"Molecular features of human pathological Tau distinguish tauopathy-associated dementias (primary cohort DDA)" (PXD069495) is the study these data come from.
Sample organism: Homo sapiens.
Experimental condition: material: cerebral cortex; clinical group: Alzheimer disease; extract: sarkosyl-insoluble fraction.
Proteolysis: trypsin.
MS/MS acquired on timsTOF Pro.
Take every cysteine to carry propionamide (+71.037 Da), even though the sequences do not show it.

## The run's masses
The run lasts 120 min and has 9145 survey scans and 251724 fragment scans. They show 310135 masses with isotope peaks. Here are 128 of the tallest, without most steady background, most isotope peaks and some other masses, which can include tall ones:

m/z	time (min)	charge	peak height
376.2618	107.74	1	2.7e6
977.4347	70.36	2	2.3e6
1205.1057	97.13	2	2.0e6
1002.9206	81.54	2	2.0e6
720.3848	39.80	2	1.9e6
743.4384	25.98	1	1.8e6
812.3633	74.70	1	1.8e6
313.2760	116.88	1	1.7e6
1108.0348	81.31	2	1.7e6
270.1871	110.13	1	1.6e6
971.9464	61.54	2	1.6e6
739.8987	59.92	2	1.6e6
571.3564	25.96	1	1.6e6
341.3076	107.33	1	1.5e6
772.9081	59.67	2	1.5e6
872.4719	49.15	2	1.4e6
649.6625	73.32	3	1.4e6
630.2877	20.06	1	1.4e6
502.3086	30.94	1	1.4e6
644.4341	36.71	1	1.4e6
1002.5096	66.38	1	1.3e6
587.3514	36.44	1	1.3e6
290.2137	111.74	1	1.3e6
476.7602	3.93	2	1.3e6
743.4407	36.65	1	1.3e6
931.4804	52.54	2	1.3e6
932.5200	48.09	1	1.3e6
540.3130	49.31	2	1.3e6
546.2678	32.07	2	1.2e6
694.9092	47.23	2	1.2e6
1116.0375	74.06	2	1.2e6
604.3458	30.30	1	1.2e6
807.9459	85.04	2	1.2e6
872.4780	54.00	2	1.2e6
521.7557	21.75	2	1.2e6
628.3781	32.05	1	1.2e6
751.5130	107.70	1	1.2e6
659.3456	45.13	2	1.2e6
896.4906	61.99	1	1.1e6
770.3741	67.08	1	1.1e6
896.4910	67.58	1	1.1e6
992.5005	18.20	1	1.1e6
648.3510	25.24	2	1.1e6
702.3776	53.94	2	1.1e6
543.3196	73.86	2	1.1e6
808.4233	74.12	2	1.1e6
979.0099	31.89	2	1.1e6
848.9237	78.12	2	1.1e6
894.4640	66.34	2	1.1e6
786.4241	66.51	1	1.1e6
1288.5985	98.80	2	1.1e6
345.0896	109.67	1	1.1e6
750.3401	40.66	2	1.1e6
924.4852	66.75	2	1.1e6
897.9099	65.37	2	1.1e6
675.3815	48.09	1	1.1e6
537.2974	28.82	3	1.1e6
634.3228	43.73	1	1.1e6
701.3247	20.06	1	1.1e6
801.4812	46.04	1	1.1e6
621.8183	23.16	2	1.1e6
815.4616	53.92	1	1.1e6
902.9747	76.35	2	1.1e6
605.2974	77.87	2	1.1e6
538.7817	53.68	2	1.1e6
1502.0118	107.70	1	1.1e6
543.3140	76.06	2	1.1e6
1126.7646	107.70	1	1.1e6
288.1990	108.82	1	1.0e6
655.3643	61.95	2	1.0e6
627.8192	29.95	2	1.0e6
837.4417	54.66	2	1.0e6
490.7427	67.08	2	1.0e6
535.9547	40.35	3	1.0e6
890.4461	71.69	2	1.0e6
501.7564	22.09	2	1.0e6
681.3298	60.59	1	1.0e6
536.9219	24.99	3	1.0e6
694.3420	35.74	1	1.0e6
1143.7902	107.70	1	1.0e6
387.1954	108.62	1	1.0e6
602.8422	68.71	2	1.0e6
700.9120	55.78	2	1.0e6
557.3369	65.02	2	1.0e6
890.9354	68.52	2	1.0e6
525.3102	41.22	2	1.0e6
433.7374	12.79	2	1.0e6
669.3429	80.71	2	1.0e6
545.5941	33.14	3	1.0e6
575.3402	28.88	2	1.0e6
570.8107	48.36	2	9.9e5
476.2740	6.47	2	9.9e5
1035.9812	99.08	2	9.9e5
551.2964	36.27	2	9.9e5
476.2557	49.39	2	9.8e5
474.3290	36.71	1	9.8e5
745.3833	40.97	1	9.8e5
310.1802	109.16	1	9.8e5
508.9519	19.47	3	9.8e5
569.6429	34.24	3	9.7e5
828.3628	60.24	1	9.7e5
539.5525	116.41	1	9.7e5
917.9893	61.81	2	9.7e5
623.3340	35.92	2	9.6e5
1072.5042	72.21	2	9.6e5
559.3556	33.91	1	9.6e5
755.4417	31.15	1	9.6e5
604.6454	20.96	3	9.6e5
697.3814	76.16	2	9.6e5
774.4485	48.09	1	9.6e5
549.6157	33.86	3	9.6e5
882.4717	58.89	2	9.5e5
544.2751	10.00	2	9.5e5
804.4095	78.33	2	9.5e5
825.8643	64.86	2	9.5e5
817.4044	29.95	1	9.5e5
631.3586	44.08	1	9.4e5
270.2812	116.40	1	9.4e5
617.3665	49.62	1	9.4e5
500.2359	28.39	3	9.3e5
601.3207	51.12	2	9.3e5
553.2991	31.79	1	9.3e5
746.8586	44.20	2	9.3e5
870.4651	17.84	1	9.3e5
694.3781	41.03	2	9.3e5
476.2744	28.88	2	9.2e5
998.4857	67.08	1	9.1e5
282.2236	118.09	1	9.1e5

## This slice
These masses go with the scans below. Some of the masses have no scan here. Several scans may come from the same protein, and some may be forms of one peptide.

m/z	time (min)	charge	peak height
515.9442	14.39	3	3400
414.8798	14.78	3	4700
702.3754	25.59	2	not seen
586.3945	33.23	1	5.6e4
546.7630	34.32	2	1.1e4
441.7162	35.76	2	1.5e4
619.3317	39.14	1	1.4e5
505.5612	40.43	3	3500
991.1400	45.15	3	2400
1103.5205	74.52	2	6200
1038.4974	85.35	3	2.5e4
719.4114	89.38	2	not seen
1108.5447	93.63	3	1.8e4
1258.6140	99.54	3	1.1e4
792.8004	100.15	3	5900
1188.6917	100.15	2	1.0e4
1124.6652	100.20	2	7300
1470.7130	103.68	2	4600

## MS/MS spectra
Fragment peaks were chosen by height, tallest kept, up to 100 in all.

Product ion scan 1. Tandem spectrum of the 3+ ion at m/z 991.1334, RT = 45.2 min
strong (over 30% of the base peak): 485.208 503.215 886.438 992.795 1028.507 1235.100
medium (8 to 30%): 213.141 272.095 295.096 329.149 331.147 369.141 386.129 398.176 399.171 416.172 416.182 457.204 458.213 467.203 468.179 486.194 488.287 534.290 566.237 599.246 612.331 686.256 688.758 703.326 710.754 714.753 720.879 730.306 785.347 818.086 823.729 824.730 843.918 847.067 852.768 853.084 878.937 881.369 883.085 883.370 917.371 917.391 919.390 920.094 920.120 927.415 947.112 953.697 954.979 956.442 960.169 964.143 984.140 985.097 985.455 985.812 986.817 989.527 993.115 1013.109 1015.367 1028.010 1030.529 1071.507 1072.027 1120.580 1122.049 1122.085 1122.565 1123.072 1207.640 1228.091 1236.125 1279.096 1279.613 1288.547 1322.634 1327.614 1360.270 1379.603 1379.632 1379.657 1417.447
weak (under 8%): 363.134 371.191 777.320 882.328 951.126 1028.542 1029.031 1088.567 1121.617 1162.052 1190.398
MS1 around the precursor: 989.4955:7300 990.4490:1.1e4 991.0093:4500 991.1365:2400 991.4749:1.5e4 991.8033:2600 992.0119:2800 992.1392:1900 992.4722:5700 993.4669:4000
Matched peaks:
y5 534.290
y14++ 720.879
y17++ +SPM[Oxidation] 886.438
y20++ +PSV 1028.010
y21++ +S 1071.507
y22++ +T 1122.049
y24++ +PE 1235.100
y27++ +DSS 1379.657
b3 +NVD 329.149
b4 +S 416.182
b5 +S 503.215
b9 917.391
b5-H2O 485.208
p-NH3+++ 985.455
int SPSV 371.191
y20++ M+1 1028.507
Match: NVDSSPETSPSVSPM[Oxidation]PHSSSIANLQTASK, probability 0.90

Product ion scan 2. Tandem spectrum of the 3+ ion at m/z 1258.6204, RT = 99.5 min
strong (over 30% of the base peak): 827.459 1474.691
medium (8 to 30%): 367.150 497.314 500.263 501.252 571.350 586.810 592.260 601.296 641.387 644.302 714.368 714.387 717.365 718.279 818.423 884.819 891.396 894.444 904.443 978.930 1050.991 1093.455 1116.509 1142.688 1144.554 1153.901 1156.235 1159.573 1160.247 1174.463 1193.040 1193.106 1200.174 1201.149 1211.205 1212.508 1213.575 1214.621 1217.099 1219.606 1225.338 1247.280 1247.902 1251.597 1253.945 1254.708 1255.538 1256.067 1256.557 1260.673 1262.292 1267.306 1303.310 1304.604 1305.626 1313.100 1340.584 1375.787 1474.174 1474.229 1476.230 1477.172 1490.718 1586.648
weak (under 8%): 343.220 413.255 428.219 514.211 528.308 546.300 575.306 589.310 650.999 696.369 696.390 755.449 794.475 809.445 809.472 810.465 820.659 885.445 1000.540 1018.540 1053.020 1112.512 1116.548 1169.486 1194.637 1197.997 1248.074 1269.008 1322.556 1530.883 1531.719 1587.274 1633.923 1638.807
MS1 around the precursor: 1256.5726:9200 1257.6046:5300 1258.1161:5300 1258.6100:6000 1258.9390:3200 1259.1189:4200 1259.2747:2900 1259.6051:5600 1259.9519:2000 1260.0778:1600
Matched peaks:
y9 885.445
y12++ +SSI 586.810
y27++ 1474.174
y29++ +LL 1587.274
b5 601.296
b6 +L 714.387
b7 +L 827.459
b6-H2O 696.369
b7-H2O 809.445
Match: LWAETLLPEDCLLGEQICETTTSSIASSLSHAGR, probability 0.60

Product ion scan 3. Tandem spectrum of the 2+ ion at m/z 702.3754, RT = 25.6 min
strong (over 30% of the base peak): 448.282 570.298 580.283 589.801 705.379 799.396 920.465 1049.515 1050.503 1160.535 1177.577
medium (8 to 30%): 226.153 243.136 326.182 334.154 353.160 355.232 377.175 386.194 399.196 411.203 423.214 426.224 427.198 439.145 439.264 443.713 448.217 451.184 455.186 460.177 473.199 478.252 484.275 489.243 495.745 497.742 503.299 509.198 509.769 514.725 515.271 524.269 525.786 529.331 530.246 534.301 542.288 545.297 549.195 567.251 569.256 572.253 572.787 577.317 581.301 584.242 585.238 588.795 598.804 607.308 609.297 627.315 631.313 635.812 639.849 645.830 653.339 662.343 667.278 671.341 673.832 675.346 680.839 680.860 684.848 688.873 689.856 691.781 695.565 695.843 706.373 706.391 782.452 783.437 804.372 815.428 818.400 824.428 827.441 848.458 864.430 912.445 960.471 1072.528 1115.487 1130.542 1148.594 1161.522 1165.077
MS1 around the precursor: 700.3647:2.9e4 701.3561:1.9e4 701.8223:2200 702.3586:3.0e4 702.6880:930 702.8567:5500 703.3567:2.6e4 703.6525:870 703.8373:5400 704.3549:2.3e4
Matched peaks:
y4 448.282
y5 +E 577.317
y6 +Q 705.379
y8 +SQ 920.465
y9 +E 1049.515
y10 +Q 1177.577
y11++ +L 645.830
b3 +LLQ 355.232
b4 +E 484.275
b7 +SQQ 827.441
y7-H2O 815.428
y10-NH3 1160.535
y10-H2O++ 580.283
int QESQ 473.199
Match: LLQESQQETTVK, probability 0.99

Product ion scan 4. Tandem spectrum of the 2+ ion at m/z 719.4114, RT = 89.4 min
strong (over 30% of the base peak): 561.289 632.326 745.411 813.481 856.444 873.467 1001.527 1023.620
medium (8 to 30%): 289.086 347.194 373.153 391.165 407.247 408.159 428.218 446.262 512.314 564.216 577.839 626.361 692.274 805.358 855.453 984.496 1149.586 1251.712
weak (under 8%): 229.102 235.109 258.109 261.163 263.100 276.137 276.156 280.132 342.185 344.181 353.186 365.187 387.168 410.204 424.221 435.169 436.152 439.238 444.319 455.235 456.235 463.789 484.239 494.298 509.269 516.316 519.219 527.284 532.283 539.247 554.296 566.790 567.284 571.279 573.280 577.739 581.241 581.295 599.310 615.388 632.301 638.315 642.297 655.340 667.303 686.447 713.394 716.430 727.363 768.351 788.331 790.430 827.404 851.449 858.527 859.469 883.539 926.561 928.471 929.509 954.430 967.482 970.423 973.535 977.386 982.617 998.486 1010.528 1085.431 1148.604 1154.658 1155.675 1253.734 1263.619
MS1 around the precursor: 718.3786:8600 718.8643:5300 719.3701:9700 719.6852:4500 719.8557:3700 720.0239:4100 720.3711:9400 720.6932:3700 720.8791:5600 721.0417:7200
Matched peaks:
y4 516.316
y5 +V 615.388
y6 +T 716.430
y7 +P 813.481
y7++ 407.247
y8 +L 926.561
y8++ 463.789
y9 +P 1023.620
y9++ 512.314
y10 +M 1154.658
y10++ 577.839
y11 +P 1251.712
y11++ 626.361
int MPL 342.185
int PMPL 439.238
Match: SVPMPLPTVLLDR, probability 0.99

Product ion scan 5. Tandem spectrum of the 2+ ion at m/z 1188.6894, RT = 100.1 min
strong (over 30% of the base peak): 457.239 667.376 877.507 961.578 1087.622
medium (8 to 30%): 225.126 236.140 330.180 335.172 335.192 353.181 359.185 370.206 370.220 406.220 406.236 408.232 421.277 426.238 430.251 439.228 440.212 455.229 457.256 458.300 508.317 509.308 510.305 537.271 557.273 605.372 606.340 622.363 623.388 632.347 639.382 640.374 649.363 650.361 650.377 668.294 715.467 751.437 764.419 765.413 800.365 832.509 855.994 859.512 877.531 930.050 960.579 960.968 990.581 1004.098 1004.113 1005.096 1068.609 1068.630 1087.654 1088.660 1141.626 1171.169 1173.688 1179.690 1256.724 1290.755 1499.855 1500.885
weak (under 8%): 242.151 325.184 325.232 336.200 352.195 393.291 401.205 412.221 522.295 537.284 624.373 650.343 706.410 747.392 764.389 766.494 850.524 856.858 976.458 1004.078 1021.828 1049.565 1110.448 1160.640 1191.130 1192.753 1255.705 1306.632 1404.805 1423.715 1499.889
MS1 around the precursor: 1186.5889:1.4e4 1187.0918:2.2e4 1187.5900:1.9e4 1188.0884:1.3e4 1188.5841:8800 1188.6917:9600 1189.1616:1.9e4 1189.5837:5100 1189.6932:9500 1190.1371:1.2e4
Matched peaks:
y3 +STK 335.192
y4 +A 406.236
y6 +SI 606.340
y10 990.581
y11 +P 1087.622
y15 1499.855
y19++ 960.579
y20++ +S 1004.098
b2 +QL 242.151
b3 +Q 370.206
b4 +S 457.239
b6 +PL 667.376
b7 +P 764.419
b8 +L 877.507
b14 1499.889
b2-NH3 225.126
b3-H2O 352.195
b3-NH3 353.181
b4-H2O 439.228
b4-NH3 440.212
b5-NH3 537.271
b6-H2O 649.363
b6-NH3 650.343
b7-NH3 747.392
b8-H2O 859.512
a6 639.382
p-H2O++ 1179.690
int PLPL 421.277
Match: QLQSPLPLPTTLPLLSASIASTK, probability 0.99

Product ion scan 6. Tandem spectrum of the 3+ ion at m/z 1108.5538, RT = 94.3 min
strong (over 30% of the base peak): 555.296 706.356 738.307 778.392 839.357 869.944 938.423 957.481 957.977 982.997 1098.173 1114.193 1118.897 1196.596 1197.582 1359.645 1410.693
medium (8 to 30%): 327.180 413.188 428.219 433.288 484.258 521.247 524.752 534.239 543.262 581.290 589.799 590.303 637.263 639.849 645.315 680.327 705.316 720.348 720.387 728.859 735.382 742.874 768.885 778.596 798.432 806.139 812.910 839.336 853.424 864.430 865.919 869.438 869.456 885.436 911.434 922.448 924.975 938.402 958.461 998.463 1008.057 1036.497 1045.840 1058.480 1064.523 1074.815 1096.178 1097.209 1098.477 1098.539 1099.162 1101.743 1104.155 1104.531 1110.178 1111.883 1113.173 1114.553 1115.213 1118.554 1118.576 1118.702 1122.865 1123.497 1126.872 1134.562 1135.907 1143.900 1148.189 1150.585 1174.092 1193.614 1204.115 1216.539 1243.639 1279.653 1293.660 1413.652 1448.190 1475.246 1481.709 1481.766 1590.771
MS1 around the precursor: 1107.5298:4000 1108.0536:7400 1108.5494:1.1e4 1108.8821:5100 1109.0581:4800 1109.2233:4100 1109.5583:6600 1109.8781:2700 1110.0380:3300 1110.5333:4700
Matched peaks:
y5 637.263
y6 +T 738.307
y7 +T 839.357
y8 +V 938.423
y10 +LV 1150.585
y12 +PY 1410.693
y13 +A 1481.709
y17++ 982.997
y18++ +Y 1064.523
b5 428.219
b8 +GHL 735.382
b13 1196.596
b14 +Y 1359.645
b14++ 680.327
b15++ +P 728.859
b16++ +V 778.392
b19++ +CLA 957.481
b23++ 1193.614
b25++ +VT 1293.660
y27-H2O++ 1475.246
b13-H2O++ 589.799
int PVCL 484.258
int YPVC 534.239
int PVCLA 555.296
b13-H2O++ M+1 590.303
b19++ M+1 957.977
Match: ATPSAGHLSSSSIYPVCLAPYLVVTTCSDNK, probability 0.90

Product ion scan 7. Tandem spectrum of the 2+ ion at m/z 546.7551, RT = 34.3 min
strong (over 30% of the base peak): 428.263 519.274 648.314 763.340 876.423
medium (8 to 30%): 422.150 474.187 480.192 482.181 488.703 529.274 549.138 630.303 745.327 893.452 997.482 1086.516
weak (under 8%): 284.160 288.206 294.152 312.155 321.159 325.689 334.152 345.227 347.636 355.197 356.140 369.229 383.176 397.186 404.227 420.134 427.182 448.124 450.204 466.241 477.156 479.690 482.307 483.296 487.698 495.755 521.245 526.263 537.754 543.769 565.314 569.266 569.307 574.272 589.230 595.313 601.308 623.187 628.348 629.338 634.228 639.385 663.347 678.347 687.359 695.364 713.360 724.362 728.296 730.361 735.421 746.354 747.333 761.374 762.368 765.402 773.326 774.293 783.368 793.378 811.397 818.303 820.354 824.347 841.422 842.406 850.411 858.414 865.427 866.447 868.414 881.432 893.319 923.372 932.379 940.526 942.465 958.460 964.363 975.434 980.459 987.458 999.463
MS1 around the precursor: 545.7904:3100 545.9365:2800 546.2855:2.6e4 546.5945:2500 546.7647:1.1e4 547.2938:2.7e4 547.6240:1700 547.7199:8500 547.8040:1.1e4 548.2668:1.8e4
Matched peaks:
y2 +LR 288.206
y3 +G 345.227
y4 +C 519.274
y5 +E 648.314
y6 +D 763.340
y7 +L 876.423
y5-H2O 630.303
y6-H2O 745.327
y7-H2O 858.414
b3-H2O 312.155
b4-H2O 427.182
p-H2O++ 537.754
Match: DTLDECGLR, probability 0.99

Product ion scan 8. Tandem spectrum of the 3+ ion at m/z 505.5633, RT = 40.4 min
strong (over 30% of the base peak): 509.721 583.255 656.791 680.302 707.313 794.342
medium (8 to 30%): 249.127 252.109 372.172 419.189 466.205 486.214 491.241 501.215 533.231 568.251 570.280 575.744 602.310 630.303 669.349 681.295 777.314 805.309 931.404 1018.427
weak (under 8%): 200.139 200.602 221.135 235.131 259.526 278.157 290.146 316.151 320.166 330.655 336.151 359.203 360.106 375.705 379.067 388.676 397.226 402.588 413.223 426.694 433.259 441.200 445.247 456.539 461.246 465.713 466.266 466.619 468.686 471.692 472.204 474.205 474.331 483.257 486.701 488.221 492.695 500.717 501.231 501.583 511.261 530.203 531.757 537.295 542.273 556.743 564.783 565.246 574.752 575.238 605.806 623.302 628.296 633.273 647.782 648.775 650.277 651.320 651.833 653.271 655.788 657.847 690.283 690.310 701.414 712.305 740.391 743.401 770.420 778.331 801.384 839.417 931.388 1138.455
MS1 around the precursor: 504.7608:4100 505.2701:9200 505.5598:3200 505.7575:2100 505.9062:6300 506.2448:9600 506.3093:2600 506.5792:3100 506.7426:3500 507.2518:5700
Matched peaks:
y2 +DR 290.146
y3 +E 419.189
y4 +N 533.231
y5 +F 680.302
y6 +N 794.342
y7 +H 931.404
y7++ 466.205
y8 +S 1018.427
y8++ 509.721
y9++ +F 583.255
y10++ +F 656.791
y11++ +T 707.313
y6-NH3 777.314
y8-H2O++ 500.717
y10-H2O++ 647.782
int HN 252.109
int FSHN 486.214
Match: TTFFSHNFNEDR, probability 0.99

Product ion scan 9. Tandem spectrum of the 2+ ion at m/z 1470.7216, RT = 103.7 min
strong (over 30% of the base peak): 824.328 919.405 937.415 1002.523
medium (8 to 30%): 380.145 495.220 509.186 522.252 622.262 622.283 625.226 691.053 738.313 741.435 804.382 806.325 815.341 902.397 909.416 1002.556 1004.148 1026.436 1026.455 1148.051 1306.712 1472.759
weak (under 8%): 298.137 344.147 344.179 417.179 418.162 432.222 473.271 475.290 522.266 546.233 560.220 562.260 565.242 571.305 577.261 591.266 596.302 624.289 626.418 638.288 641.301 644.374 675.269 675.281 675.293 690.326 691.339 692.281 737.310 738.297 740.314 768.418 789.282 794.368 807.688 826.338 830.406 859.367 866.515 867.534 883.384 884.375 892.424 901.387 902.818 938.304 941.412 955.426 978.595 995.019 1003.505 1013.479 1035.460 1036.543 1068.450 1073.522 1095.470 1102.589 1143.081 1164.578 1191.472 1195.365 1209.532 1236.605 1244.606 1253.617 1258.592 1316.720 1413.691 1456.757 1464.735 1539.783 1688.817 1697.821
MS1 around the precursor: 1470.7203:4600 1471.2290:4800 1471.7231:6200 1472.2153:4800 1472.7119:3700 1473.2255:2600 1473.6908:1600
Matched peaks:
y5 641.301
y7 +DQ 884.375
y8 +A 955.426
y9 +A 1026.455
y18++ 1002.523
y20++ +SI 1102.589
b3 +DYT 380.145
b4 +E 509.186
b5 +I 622.262
b6 +D 737.310
b7 +S 824.328
b8 +I 937.415
b11 +PPL 1244.606
b15 1688.817
b7-H2O 806.325
b8-H2O 919.405
a8 909.416
int TEI 344.179
Match: DYTEIDSIPPLPLYALLAADQDTSYR, probability 0.90

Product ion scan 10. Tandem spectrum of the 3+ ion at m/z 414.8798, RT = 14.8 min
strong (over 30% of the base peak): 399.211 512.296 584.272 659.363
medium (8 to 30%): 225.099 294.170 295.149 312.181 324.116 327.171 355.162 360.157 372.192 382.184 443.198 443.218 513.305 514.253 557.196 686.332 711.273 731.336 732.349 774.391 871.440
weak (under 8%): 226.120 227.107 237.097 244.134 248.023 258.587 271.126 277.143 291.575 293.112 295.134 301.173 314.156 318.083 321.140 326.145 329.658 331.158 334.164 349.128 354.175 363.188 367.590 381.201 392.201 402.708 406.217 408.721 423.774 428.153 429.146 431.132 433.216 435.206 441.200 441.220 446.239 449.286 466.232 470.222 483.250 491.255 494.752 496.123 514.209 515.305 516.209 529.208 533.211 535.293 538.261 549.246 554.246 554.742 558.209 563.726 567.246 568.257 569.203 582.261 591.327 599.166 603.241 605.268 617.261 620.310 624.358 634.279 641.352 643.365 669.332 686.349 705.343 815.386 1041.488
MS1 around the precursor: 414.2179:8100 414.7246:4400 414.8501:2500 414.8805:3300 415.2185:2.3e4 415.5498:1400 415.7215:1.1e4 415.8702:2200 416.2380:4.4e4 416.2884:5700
Matched peaks:
y2 +HR 312.181
y3 +S 399.211
y4 +I 512.296
y5 +F 659.363
y6 +D 774.391
y7 +P 871.440
b3 +KDQ 372.192
b5 +PD 584.272
b6 +F 731.336
b8++ +IS 466.232
y2-H2O 294.170
y2-NH3 295.149
y3-H2O 381.201
y3-NH3 382.184
y5-H2O 641.352
y8-H2O++ 491.255
y9-NH3++ 549.246
b2-H2O 226.120
b2-NH3 227.107
b3-H2O 354.175
b3-NH3 355.162
b5-NH3 567.246
int SH 225.099
int PDF 360.157
Match: KDQPDFISHR, probability 0.99

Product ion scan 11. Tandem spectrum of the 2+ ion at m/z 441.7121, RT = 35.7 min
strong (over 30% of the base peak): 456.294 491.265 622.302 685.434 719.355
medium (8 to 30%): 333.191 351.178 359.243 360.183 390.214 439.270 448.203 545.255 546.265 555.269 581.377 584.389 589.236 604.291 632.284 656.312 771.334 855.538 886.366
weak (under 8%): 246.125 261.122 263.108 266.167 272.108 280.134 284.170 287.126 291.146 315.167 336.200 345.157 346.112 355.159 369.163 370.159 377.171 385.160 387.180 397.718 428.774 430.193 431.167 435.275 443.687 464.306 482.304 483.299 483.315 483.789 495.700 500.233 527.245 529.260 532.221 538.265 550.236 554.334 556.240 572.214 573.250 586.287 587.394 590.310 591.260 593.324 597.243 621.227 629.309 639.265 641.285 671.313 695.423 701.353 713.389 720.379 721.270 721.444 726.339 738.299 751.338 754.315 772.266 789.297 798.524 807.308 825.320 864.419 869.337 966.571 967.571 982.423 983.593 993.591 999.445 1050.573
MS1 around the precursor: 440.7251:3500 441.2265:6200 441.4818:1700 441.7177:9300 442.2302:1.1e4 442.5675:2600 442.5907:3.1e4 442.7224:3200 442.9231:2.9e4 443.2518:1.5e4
Matched peaks:
y2 +WK 333.191
y3 +G 390.214
y4 +T 491.265
y5 +M 622.302
y6 +P 719.355
y6++ 360.183
b2 +YP 261.122
b5 +MTG 550.236
y5-H2O 604.291
y6-H2O 701.353
y6-H2O++ 351.178
b5-H2O 532.221
int TGW 345.157
int PMTGW 573.250
Match: YPMTGWK, probability 0.98

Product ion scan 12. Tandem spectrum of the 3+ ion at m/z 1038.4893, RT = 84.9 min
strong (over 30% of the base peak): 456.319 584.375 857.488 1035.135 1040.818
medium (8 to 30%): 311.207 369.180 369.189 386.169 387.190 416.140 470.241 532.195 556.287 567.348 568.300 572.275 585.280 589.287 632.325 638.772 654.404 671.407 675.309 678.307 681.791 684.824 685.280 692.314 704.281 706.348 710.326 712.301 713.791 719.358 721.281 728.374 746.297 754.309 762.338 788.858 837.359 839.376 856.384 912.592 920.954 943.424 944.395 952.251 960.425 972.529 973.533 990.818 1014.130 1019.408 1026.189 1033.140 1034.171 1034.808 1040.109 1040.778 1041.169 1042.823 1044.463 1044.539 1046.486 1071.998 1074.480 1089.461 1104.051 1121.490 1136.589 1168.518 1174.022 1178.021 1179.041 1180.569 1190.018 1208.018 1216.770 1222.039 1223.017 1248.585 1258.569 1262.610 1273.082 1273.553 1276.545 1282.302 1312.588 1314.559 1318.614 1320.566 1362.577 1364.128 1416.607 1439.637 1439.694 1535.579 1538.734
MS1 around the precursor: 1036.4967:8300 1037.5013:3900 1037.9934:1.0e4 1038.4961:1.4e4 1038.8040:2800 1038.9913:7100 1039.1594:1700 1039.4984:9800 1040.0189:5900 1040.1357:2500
Matched peaks:
y4 456.319
y5 +Q 584.375
y6 +S 671.407
y7 +W 857.488
y8 +D 972.529
y9++ +Y 568.300
y10++ +Q 632.325
y12++ +SS 719.358
y13 +T 1538.734
y25++ 1364.128
b4 387.190
b11 960.425
b12 +E 1089.461
b14 +WS 1362.577
y5-NH3 567.348
b4-H2O 369.180
b8-H2O 685.280
y8 M+1 973.533
Match: ALSDGN[Deamidated]GSSGIEWSNVTSSQYDWSQPIVK, probability 0.85

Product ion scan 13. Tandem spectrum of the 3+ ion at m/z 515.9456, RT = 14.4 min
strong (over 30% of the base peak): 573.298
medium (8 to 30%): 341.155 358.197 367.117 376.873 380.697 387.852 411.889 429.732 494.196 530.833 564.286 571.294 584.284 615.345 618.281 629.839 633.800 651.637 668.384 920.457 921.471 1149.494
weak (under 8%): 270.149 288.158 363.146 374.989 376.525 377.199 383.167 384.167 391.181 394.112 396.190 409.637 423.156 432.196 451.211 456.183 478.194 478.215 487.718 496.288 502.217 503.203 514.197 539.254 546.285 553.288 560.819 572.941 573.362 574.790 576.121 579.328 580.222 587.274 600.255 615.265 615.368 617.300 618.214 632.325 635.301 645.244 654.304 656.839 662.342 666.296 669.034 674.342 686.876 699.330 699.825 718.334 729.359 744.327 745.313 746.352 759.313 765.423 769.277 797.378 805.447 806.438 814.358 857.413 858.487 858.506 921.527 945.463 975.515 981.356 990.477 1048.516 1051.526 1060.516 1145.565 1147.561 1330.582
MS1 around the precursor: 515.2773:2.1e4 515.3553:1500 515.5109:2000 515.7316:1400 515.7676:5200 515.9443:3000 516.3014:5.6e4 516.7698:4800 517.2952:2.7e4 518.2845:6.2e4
Matched peaks:
y5 668.384
y6 +H 805.447
y7 +D 920.457
y8 +Q 1048.516
y9 +P 1145.565
y9++ 573.298
y10++ +I 629.839
b3 +SSI 288.158
y9-H2O++ 564.286
b3-H2O 270.149
int PQDHH 615.265
Match: SSIIPQDHHEVKR, probability 0.99

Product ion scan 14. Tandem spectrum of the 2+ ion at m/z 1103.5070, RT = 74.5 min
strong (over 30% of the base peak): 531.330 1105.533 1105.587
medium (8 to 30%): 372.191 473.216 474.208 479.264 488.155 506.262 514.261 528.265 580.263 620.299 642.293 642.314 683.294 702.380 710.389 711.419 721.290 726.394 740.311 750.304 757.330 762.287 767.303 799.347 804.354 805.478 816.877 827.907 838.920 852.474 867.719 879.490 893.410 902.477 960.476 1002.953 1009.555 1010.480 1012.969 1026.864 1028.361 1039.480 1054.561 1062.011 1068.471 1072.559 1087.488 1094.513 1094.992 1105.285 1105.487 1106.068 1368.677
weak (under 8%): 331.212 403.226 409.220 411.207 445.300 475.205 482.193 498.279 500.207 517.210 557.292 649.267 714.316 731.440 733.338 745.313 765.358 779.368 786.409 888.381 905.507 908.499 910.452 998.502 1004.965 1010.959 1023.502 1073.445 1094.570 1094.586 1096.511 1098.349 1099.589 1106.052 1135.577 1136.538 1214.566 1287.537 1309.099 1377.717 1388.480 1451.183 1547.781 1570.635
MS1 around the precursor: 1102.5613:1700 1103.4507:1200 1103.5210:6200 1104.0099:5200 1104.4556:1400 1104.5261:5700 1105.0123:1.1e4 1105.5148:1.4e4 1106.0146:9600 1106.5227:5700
Matched peaks:
y3 +VGR 331.212
y5 +SI 531.330
y7 +TV 731.440
y9 +SS 905.507
y19++ 1010.480
b4 528.265
b5 +N 642.314
b6 +D 757.330
b6-NH3 740.311
p-H2O++ 1094.513
p-NH3++ 1094.992
Match: WPLMNDEGEDNSSTVSIVGR, probability 0.85

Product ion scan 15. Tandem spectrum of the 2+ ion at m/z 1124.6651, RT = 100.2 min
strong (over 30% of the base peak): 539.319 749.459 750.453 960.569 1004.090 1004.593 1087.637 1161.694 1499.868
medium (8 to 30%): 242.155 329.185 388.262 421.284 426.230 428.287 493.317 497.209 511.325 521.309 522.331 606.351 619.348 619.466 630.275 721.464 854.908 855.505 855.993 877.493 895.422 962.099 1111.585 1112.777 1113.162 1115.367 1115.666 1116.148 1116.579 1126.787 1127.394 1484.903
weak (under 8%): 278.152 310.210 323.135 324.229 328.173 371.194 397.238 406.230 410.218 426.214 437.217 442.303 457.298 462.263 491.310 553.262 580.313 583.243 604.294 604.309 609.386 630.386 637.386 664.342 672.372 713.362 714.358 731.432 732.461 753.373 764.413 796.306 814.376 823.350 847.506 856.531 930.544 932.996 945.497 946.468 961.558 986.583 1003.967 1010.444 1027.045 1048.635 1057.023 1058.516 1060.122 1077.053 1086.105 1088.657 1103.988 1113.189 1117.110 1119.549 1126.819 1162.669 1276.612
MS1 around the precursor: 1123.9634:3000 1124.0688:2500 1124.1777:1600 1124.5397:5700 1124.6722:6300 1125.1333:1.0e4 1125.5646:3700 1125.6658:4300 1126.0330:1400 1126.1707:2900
Compared with scan 5, the neutral mass is about 128.05 Da lighter. The peaks in common include that scan's y4, y6, y11, y15, y19++ and y20++. Shifted by that mass: scan 5's b4 to 329.185 (b3 here), b6 to 539.319 (b5 here), b8 to 749.459 (b7 here).
Matched peaks:
y4 406.230
y6 +SI 606.351
y8 +SA 764.413
y9 +L 877.493
y11 +PL 1087.637
y15 1499.868
y17++ +PL 855.505
y19++ +PL 960.569
y20++ +S 1004.090
b3 +LQS 329.185
b4 +P 426.230
b5 +L 539.319
b7 +PL 749.459
b11 1161.694
b14 +PLL 1484.903
b5-H2O 521.309
b6-NH3 619.348
b7-H2O 731.432
b9-NH3 930.544
a5 511.325
a7 721.464
p-H2O++ 1115.666
p-NH3++ 1116.148
int LPL 324.229
int PLPL 421.284
y20++ M+1 1004.593
Match: LQSPLPLPTTLPLLSASIASTK, probability 0.90

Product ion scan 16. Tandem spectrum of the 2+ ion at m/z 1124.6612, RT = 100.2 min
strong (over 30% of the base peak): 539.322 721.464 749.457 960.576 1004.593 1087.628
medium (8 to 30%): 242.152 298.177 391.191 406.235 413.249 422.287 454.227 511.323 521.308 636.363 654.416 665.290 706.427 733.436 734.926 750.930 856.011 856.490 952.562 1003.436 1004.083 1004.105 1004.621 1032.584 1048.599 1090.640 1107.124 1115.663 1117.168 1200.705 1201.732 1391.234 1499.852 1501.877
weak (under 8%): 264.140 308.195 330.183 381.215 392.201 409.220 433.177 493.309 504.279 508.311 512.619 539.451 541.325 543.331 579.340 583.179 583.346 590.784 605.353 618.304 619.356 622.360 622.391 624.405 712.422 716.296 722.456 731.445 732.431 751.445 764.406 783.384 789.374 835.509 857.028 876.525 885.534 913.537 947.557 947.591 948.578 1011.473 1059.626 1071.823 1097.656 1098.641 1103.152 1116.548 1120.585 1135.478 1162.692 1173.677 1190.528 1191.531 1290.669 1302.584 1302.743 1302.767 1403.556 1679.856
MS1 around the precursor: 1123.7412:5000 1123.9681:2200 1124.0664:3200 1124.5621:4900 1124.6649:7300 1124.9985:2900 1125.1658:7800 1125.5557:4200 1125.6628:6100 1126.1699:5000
Same precursor as scan 15 and at about the same time. Shared peaks include that scan's b5, b7, y4, y8, y11, y15, y19++ and y20++.
Matched peaks:
y4 406.235
y8 764.406
y11 +PLL 1087.628
y12 +L 1200.705
y15 +PTT 1499.852
y19++ 960.576
y20++ +S 1004.083
b2 +LQ 242.152
b5 +SPL 539.322
b6 +P 636.363
b7 +L 749.457
b9 +PT 947.557
b10 +T 1048.599
y21-NH3++ 1059.626
b5-H2O 521.308
b6-NH3 619.356
b7-H2O 731.445
b7-NH3 732.431
a5 511.323
p-H2O++ 1115.663
int SPL 298.177
int PLP 308.195
Match: LQSPLPLPTTLPLLSASIASTK, probability 0.90

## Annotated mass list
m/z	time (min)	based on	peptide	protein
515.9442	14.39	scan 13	SSIIPQDHHEVKR	DMXL2
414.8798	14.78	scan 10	KDQPDFISHR	DMXL2
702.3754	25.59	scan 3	LLQESQQETTVK	DMXL2
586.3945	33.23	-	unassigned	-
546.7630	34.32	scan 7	DTLDECGLR	DMXL2
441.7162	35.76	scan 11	YPMTGWK	DMXL2
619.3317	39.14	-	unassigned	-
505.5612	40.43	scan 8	TTFFSHNFNEDR	DMXL2
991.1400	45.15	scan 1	NVDSSPETSPSVSPM[Oxidation]PHSSSIANLQTASK	DMXL2
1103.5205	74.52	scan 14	WPLMNDEGEDNSSTVSIVGR	DMXL2
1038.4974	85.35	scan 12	ALSDGN[Deamidated]GSSGIEWSNVTSSQYDWSQPIVK	DMXL2
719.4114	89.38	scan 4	SVPMPLPTVLLDR	DMXL2
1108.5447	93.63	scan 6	ATPSAGHLSSSSIYPVCLAPYLVVTTCSDNK	DMXL2
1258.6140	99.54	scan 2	LWAETLLPEDCLLGEQICETTTSSIASSLSHAGR (uncertain)	DMXL2, if the peptide is right
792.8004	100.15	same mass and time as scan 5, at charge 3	QLQSPLPLPTTLPLLSASIASTK	DMXL2
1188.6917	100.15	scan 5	QLQSPLPLPTTLPLLSASIASTK	DMXL2
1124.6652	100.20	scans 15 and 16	LQSPLPLPTTLPLLSASIASTK	DMXL2
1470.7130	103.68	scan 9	DYTEIDSIPPLPLYALLAADQDTSYR	DMXL2

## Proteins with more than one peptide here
- Scans 1, 3, 4, 5, 6, 7, 8, 9, 10, 11, 12, 13, 14, 15 and 16: 14 peptides of DmX-like protein 2 (DMXL2, Q8TDJ6). These scans cover residues 198-217, 481-493, 941-969, 993-1023, 1051-1070, 1419-1444, 1560-1568, 1692-1703, 1921-1930, 1940-1968 and 2182-2216 of its 3036 residues. Scan 2 may belong here too.